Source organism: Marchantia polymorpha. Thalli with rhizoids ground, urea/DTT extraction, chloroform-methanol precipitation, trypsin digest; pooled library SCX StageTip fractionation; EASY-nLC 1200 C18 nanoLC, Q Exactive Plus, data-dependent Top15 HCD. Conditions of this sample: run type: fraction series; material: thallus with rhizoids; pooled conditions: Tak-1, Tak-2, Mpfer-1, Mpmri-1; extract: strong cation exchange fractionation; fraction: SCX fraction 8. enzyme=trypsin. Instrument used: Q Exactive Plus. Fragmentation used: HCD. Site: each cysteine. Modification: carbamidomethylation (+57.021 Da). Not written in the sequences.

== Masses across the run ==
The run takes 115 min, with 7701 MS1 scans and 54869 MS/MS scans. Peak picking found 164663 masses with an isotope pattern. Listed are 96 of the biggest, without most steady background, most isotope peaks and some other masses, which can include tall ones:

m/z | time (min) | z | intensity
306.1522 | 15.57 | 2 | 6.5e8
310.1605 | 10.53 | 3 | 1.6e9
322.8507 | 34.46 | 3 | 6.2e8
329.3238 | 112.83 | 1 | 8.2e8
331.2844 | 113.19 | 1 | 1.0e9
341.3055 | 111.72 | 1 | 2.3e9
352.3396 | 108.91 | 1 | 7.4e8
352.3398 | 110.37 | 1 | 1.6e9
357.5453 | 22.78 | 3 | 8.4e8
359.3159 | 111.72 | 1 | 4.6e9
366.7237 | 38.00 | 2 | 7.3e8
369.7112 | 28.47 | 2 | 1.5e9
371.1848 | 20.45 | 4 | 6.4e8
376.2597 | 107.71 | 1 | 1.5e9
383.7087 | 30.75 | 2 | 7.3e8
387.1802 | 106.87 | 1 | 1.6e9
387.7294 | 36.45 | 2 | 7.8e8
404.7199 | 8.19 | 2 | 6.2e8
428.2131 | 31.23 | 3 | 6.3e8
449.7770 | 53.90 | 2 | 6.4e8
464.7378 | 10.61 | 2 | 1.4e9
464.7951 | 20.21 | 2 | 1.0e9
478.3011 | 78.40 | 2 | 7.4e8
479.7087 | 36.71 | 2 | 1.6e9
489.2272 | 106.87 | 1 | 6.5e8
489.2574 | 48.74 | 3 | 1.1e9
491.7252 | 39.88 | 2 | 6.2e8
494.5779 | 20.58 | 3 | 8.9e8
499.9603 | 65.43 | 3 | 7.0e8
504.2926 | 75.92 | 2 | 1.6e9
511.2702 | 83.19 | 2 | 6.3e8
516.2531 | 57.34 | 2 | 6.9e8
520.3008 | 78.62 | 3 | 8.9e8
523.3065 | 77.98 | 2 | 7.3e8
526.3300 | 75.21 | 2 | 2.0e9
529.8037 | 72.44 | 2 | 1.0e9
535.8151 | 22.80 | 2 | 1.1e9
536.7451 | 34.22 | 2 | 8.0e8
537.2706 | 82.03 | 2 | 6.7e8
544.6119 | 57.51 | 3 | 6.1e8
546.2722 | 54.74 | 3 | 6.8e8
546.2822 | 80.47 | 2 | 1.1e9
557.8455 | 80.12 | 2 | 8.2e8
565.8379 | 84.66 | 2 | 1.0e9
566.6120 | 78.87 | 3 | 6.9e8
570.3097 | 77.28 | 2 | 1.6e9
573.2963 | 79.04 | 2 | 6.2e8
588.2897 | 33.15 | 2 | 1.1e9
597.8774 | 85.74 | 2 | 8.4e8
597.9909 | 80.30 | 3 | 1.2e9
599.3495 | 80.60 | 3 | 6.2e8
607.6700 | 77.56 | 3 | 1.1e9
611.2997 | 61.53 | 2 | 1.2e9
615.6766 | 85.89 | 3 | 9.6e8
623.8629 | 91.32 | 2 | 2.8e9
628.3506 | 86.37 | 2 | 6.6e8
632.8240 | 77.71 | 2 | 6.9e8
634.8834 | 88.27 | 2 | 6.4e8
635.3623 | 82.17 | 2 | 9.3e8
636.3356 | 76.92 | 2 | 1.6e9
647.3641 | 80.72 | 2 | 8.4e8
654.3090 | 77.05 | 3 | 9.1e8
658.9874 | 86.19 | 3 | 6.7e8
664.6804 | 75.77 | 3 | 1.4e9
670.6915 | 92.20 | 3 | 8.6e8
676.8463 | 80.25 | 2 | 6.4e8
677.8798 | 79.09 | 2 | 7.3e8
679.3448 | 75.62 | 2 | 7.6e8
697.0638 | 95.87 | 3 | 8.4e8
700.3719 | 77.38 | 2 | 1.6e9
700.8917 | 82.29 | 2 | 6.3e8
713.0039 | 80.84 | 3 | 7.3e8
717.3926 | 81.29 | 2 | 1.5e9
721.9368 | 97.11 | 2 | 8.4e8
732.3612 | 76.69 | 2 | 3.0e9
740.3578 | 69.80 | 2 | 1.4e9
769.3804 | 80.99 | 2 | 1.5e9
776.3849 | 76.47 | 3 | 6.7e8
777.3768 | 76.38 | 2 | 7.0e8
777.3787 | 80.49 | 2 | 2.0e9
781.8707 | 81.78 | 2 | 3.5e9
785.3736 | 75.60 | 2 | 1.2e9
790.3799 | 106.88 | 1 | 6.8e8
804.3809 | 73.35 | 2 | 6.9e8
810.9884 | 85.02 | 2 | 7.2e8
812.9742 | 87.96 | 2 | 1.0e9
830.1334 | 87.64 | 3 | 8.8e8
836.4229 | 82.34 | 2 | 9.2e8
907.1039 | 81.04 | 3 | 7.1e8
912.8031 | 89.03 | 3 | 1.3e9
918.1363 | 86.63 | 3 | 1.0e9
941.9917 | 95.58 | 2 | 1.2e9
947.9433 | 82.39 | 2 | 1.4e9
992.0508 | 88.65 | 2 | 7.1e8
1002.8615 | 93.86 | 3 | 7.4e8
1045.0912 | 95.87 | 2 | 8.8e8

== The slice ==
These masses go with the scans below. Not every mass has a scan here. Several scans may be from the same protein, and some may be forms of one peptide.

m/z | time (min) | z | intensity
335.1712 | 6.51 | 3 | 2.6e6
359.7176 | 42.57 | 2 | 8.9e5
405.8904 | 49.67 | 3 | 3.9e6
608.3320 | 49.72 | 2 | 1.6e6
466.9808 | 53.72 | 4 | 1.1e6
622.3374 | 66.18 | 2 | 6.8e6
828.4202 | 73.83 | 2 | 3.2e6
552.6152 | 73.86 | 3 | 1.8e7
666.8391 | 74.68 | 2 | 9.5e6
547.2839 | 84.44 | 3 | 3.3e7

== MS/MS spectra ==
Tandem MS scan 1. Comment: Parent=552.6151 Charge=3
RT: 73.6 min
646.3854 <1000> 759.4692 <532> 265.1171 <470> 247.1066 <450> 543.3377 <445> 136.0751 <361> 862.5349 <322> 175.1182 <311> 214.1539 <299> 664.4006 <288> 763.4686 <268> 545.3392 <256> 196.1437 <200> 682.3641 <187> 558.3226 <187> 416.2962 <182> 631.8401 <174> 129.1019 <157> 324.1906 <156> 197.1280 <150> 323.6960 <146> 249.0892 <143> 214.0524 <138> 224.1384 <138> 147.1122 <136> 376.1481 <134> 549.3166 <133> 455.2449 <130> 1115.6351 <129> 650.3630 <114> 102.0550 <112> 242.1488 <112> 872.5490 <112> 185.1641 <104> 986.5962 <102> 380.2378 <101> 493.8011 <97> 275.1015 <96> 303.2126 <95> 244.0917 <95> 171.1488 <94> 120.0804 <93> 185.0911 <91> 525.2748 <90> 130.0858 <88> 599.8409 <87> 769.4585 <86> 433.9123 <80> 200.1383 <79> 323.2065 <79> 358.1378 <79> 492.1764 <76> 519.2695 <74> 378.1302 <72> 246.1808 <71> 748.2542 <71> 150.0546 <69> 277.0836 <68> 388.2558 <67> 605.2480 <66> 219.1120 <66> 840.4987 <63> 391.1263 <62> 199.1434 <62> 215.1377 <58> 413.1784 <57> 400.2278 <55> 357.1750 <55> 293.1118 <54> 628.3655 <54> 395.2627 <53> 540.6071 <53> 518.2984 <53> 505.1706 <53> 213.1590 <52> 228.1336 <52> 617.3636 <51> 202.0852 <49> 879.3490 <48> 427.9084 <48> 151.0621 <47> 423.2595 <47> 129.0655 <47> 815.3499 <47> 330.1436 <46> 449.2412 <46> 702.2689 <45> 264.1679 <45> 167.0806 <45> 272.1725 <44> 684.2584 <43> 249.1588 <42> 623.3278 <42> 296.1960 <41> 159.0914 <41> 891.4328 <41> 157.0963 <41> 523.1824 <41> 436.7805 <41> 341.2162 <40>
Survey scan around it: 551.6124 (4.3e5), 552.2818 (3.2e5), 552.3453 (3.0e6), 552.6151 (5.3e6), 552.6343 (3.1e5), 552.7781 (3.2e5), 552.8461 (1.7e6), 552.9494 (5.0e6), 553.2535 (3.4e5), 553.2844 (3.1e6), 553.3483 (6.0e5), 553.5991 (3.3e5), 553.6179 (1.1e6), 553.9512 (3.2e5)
Ranked matches: {"EYTM(ox)ENILTELKR": "99%"}
Marked peaks: a1 at 102.0550, immonium Y at 136.0751, y1 at 175.1182, internal LT-H2O at 197.1280, y3-NH3++ at 200.1383, internal LT at 215.1377, internal NI at 228.1336, internal EN at 244.0917, internal TM(ox) at 249.0892, y4-H2O++ at 264.1679, a2 at 265.1171, b2-H2O at 275.1015, internal M(ox)E at 277.0836, b2 at 293.1118, y2 at 303.2126, y5++ at 323.6960, internal NIL at 341.2162, internal ENI at 357.1750, b3-H2O at 376.1481, internal TM(ox)E at 378.1302, y6++ at 380.2378, internal M(ox)EN at 391.1263, y3 at 416.2962, y7++ at 436.7805, y11+++ at 455.2449, internal TM(ox)EN at 492.1764, y8++ at 493.8011, b4-H2O at 523.1824, y4 at 545.3392, y9-H2O++ at 549.3166, y9++ at 558.3226, y10-CH4SO++ at 599.8409, y10-NH3++ at 623.3278, y10++ at 631.8401, y5 at 646.3854, y11-CH4SO++ at 650.3630, y11++ at 682.3641, y6 at 759.4692, y7 at 872.5490, b7-H2O at 879.3490, y8 at 986.5962, y9 at 1115.6351

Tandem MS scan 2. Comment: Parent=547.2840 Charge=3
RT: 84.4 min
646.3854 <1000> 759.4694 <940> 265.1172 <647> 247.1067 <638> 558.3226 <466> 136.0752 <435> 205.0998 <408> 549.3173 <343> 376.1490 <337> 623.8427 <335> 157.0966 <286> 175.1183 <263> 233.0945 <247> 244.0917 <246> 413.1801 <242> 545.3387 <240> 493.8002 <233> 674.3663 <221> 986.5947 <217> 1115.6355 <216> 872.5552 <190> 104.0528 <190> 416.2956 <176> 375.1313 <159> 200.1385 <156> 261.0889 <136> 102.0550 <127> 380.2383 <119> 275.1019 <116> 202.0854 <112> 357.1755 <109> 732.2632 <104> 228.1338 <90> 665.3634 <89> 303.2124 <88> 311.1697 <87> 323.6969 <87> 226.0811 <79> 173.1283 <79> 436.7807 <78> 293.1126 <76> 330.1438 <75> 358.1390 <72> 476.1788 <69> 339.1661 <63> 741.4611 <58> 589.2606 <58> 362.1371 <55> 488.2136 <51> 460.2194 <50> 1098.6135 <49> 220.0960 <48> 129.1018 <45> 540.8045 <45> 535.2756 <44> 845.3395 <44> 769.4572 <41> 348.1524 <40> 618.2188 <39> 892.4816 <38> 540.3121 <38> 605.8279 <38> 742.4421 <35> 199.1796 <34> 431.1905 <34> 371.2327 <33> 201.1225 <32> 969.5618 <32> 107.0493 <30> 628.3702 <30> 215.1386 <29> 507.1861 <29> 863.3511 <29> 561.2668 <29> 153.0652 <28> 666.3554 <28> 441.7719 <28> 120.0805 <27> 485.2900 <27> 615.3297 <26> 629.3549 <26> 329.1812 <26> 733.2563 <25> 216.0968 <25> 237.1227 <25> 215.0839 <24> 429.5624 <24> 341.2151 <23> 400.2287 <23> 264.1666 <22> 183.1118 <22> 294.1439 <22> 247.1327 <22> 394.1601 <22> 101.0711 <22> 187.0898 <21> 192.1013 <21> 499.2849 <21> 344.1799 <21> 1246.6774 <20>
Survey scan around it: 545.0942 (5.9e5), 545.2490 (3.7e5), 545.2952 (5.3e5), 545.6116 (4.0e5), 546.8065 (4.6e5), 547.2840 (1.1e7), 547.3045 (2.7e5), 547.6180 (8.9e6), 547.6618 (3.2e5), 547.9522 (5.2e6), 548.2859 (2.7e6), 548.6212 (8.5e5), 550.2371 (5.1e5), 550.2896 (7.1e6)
Against scan 1, this peptide measures about 15.99 Da lighter. Shared peaks include that scan's y6, y6++, y7, y7++, y8, y8++, y9 and y9++. Shifted by that mass, divided by the ion's charge: scan 1's y10++ to 623.8427, y11++ to 674.3663.
Ranked matches: {"EYTMENILTELKR": "99%"}
Marked peaks: a1 at 102.0550, immonium M at 104.0528, immonium Y at 136.0752, y1 at 175.1183, y3-NH3++ at 200.1385, internal TM-CO at 205.0998, internal TM-H2O at 215.0839, internal LT at 215.1386, internal EN-CO at 216.0968, internal EN-H2O at 226.0811, internal NI at 228.1338, internal TM at 233.0945, internal EN at 244.0917, internal ME at 261.0889, y4-H2O++ at 264.1666, a2 at 265.1172, b2-H2O at 275.1019, b2 at 293.1126, y2 at 303.2124, y5++ at 323.6969, internal ENI-H2O at 339.1661, internal NIL at 341.2151, internal LTE at 344.1799, internal ENI at 357.1755, internal TME at 362.1371, y6-H2O++ at 371.2327, internal MEN at 375.1313, b3-H2O at 376.1490, y6++ at 380.2383, b3 at 394.1601, y3 at 416.2956, y7++ at 436.7807, internal TMEN at 476.1788, y8-NH3++ at 485.2900, internal MENI at 488.2136, y8++ at 493.8002, b4-H2O at 507.1861, y4 at 545.3387, y9-H2O++ at 549.3173, y9++ at 558.3226, y10-NH3++ at 615.3297, y10++ at 623.8427, y5-H2O at 628.3702, y5-NH3 at 629.3549, y5 at 646.3854, y11-H2O++ at 665.3634, y11++ at 674.3663, y6-H2O at 741.4611, y6-NH3 at 742.4421, y6 at 759.4694, b7-H2O at 863.3511, y7 at 872.5552, y8-NH3 at 969.5618, y8 at 986.5947, y9-NH3 at 1098.6135, y9 at 1115.6355, y10 at 1246.6774

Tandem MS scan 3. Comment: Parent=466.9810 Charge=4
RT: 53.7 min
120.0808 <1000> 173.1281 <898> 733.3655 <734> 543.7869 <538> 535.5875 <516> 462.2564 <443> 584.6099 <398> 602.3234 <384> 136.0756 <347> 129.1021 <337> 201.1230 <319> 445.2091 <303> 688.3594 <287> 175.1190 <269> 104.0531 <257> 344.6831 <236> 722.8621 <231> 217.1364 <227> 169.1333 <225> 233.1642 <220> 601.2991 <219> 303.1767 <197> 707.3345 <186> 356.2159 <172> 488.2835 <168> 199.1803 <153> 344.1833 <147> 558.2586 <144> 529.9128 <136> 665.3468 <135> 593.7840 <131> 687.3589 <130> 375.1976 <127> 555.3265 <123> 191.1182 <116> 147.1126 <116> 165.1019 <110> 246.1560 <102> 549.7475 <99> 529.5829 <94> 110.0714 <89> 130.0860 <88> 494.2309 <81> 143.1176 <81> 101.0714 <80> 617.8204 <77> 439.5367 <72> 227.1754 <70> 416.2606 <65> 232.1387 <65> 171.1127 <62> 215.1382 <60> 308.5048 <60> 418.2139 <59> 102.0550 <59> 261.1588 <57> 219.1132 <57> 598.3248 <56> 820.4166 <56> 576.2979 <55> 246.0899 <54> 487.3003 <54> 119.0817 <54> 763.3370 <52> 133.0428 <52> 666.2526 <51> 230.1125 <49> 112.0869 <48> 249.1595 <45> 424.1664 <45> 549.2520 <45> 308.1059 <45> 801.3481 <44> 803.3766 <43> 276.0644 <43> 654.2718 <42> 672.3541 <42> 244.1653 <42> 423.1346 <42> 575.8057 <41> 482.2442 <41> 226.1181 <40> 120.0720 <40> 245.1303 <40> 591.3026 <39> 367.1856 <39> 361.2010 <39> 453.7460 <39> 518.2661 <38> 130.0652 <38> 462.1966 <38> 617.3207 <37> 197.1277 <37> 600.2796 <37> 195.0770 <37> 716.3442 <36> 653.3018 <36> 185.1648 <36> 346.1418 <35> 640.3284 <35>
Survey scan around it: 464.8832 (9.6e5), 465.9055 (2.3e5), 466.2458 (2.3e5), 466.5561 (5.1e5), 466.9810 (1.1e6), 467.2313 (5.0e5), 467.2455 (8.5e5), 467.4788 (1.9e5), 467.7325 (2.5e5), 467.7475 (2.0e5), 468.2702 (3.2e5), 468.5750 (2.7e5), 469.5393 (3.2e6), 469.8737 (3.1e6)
Ranked matches: {"LFCDKDYPDRPPSVR": "99%"}
Marked peaks: immonium R-NH3 at 112.0869, immonium F at 120.0808, immonium C(cam) at 133.0428, immonium Y at 136.0756, y1 at 175.1190, a2 at 233.1642, b2 at 261.1588, y8+++ at 308.5048, y6++ at 356.2159, internal FCD at 423.1346, y8-NH3++ at 453.7460, y8++ at 462.2564, y12+++ at 482.2442, y13+++ at 535.5875, y9++ at 543.7869, y5 at 555.3265, y14+++ at 584.6099, y10++ at 601.2991, y11++ at 665.3468, y12++ at 722.8621

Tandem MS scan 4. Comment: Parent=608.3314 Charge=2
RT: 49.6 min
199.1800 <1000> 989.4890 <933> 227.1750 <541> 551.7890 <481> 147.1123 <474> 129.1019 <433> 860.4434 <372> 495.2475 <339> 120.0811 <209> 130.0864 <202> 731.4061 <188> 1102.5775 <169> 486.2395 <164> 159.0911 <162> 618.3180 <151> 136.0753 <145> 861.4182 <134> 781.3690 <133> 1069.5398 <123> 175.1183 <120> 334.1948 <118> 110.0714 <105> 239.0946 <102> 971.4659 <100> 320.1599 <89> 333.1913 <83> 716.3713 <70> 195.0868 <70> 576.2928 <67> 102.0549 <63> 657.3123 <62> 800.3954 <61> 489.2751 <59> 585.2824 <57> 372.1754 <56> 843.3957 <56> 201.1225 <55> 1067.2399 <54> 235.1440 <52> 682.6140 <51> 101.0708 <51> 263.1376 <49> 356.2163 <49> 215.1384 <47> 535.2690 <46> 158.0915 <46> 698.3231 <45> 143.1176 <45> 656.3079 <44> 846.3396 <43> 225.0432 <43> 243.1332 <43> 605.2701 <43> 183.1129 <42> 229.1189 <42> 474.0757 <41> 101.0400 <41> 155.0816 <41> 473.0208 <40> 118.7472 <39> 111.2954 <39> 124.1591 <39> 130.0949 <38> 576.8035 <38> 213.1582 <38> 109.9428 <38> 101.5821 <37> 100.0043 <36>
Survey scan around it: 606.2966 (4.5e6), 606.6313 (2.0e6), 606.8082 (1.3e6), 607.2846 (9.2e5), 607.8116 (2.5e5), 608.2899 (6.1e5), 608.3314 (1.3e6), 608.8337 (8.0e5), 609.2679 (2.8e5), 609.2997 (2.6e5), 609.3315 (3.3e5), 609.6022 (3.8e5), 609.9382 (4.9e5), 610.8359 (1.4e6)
Ranked matches: {"LLEELERGEK": "99%"}
Marked peaks: immonium E at 102.0549, y1-H2O at 129.1019, y1-NH3 at 130.0864, y1 at 147.1123, a2 at 199.1800, internal LE-CO at 215.1384, b2 at 227.1750, internal LE at 243.1332, b3 at 356.2163, internal LEE at 372.1754, y8-H2O++ at 486.2395, y4 at 489.2751, y8++ at 495.2475, y9++ at 551.7890, y5 at 618.3180, y6 at 731.4061, y7 at 860.4434, y8 at 989.4890, b9 at 1069.5398, y9 at 1102.5775

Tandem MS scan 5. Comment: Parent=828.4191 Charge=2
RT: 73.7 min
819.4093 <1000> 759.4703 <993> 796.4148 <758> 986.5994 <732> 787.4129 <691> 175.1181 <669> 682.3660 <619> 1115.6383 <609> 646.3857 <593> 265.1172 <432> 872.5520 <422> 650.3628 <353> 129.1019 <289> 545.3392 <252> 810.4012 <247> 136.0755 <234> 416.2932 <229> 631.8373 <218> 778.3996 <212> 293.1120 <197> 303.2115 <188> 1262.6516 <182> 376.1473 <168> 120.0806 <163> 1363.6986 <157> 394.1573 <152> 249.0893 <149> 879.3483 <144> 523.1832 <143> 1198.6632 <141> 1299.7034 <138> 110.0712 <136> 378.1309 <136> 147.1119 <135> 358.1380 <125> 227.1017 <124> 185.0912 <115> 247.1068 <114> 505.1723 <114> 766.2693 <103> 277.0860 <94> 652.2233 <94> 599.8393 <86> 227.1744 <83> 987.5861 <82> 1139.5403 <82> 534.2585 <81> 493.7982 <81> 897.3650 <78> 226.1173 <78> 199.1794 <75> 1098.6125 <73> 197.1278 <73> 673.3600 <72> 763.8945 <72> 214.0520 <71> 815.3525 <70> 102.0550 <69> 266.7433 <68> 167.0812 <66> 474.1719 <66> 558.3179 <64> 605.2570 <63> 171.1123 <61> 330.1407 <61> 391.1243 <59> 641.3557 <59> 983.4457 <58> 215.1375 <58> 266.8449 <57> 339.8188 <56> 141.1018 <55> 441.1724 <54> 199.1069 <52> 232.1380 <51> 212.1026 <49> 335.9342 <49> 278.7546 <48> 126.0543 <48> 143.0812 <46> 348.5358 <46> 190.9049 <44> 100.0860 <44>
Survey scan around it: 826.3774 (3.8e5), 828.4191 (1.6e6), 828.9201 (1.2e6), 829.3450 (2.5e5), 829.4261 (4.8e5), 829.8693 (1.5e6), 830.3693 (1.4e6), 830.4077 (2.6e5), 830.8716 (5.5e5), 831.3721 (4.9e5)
Same neutral mass as scan 1, in a different charge state and at about the same time. The peaks in common include scan 1's y6, y7, y8, y8++, y9, y9++, y10++ and y11++.
Ranked matches: {"EYTM(ox)ENILTELKR": "99%"}
Marked peaks: a1 at 102.0550, immonium Y at 136.0755, y1 at 175.1181, internal LT-H2O at 197.1278, internal IL-CO at 199.1794, internal LT at 215.1375, internal IL at 227.1744, internal TM(ox) at 249.0893, a2 at 265.1172, internal M(ox)E at 277.0860, b2 at 293.1120, y2 at 303.2115, b3-H2O at 376.1473, internal TM(ox)E at 378.1309, internal M(ox)EN at 391.1243, b3 at 394.1573, y3 at 416.2932, y8++ at 493.7982, b4-H2O at 523.1832, y4 at 545.3392, y9++ at 558.3179, y10-CH4SO++ at 599.8393, y10++ at 631.8373, y5 at 646.3857, y11-CH4SO++ at 650.3628, b5-H2O at 652.2233, y11-H2O++ at 673.3600, y11++ at 682.3660, y6 at 759.4703, y12++ at 763.8945, b6-H2O at 766.2693, prec-CH4SO++ at 796.4148, prec-H2O++ at 819.4093, y7 at 872.5520, b7-H2O at 879.3483, b7 at 897.3650, y8 at 986.5994, y9-NH3 at 1098.6125, y9 at 1115.6383, y11 at 1363.6986

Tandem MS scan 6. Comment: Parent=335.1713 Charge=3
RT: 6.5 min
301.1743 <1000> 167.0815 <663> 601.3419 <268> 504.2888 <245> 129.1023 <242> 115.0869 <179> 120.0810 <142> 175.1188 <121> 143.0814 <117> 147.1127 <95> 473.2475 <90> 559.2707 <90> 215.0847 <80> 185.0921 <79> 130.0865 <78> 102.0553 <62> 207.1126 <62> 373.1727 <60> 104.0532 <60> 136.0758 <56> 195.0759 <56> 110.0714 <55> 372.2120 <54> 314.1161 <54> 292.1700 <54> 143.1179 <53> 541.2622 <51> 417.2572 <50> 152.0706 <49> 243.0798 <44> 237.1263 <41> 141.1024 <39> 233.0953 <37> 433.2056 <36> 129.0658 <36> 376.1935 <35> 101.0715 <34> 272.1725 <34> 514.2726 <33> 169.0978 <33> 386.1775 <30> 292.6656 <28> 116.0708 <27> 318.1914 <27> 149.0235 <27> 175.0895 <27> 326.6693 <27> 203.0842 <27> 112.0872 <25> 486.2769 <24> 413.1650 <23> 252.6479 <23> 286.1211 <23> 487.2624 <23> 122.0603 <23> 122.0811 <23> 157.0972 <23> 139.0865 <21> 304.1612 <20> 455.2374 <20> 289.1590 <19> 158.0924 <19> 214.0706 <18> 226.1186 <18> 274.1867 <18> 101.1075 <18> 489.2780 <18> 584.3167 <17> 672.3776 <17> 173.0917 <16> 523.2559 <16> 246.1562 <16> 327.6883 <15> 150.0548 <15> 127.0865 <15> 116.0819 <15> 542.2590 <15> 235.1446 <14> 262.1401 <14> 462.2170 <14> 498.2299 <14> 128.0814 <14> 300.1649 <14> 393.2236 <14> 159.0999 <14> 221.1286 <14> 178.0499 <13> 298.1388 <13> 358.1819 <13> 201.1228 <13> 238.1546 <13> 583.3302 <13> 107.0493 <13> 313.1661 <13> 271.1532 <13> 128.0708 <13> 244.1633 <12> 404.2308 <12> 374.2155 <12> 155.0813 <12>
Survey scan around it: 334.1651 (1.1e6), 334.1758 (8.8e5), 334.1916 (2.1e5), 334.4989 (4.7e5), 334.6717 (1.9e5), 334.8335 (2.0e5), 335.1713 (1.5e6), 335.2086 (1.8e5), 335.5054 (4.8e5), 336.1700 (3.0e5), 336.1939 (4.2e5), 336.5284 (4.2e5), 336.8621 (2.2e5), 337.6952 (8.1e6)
Ranked matches: {"EMAAPSNRK": "99%"}
Marked peaks: immonium K at 101.1075, a1 at 102.0553, immonium M at 104.0532, immonium R-NH3 at 112.0872, y1-H2O at 129.1023, y1-NH3 at 130.0865, y1 at 147.1127, a2 at 233.0953, b2-H2O at 243.0798, y4++ at 252.6479, y5-H2O++ at 292.1700, y5++ at 301.1743, b3-H2O at 314.1161, y6-H2O++ at 327.6883, internal SNR at 358.1819, y7++ at 372.2120, y3 at 417.2572, internal PSNR at 455.2374, y4-H2O at 486.2769, y4-NH3 at 487.2624, y4 at 504.2888, y5-H2O at 583.3302, y5-NH3 at 584.3167, y5 at 601.3419, y6 at 672.3776

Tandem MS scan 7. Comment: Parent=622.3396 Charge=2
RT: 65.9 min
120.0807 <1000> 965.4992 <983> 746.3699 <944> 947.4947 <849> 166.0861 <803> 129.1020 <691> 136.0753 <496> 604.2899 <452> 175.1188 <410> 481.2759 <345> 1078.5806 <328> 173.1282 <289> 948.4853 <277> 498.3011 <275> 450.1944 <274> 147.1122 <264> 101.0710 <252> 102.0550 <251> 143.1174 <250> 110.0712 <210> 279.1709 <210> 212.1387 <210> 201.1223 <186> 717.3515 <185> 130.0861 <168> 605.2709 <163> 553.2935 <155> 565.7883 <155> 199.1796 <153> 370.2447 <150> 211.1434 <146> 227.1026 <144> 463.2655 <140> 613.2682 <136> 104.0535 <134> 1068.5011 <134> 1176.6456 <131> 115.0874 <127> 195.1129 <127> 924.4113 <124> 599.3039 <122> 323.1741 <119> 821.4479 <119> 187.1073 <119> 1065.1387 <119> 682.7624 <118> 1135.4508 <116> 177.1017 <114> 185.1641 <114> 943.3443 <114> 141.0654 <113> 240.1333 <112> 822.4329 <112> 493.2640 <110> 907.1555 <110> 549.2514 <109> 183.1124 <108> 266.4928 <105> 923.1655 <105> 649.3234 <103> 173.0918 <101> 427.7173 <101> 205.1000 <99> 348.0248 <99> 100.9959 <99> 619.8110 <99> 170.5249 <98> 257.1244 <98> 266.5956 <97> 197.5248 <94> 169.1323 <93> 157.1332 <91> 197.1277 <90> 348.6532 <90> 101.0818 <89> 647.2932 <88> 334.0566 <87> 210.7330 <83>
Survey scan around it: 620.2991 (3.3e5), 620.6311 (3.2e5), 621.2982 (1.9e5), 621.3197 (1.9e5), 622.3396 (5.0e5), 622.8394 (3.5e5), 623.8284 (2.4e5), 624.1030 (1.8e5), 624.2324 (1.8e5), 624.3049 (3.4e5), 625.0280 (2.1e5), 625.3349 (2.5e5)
Ranked matches: {"KLQQPPEGSIF": "99%"}
Marked peaks: immonium Q at 101.0710, immonium E at 102.0550, immonium F at 120.0807, y1 at 166.0861, y2 at 279.1709, b3 at 370.2447, b4-NH3 at 481.2759, b4 at 498.3011, y6 at 649.3234, y7 at 746.3699, b7 at 821.4479, b9-H2O at 947.4947, b9-NH3 at 948.4853, b9 at 965.4992, b10 at 1078.5806

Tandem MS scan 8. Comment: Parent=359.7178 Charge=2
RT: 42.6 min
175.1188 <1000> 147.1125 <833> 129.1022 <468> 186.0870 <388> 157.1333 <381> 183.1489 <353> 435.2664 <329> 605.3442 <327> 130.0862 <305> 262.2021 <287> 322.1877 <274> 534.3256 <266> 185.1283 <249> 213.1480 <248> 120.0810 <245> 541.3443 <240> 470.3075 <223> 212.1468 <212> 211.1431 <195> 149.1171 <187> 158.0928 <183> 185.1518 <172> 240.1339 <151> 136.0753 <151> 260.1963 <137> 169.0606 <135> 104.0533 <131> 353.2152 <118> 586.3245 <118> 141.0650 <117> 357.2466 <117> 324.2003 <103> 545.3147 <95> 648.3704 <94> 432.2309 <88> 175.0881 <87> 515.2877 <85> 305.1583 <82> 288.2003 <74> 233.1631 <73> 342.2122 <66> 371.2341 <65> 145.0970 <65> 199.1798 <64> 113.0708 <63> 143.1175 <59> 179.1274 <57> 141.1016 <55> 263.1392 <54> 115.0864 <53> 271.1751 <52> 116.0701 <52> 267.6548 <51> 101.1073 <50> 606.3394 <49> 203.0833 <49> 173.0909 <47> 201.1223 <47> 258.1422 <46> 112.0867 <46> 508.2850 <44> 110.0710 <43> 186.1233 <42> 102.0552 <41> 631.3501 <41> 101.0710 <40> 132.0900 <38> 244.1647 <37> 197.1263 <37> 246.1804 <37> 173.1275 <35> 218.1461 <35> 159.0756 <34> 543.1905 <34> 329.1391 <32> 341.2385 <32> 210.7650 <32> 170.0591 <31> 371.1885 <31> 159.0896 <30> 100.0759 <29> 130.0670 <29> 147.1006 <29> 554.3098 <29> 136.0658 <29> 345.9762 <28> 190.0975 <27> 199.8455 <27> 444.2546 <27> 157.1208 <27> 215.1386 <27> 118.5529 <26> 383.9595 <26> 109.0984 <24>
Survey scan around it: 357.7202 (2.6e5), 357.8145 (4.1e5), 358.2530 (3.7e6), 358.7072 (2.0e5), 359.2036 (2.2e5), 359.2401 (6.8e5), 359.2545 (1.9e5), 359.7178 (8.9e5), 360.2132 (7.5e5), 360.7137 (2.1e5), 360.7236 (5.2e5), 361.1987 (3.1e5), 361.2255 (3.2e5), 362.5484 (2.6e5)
Ranked matches: no peptide assigned

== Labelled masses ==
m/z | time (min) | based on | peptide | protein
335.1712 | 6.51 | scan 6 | EMAAPSNRK | UBC core domain-containing protein (A0A2R6WLF9)
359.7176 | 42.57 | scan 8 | no label | -
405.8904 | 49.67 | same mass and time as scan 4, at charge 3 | LLEELERGEK | UBC core domain-containing protein (A0A2R6WLF9)
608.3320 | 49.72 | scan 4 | LLEELERGEK | UBC core domain-containing protein (A0A2R6WLF9)
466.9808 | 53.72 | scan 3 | LFCDKDYPDRPPSVR | UBC core domain-containing protein (A0A2R6WLF9)
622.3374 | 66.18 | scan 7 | KLQQPPEGSIF | UBC core domain-containing protein (A0A2R6WLF9)
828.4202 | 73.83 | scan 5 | EYTM(ox)ENILTELKR | UBC core domain-containing protein (A0A2R6WLF9)
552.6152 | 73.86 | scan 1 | EYTM(ox)ENILTELKR | UBC core domain-containing protein (A0A2R6WLF9)
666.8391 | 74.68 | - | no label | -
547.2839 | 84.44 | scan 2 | EYTMENILTELKR | UBC core domain-containing protein (A0A2R6WLF9)

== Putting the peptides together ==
- Scans 1, 2, 3, 4, 5, 6 and 7: 5 peptides of UBC core domain-containing protein (MARPO_0077s0013, A0A2R6WLF9). These scans cover residues 16-25, 68-82 and 113-144 of its 144 residues.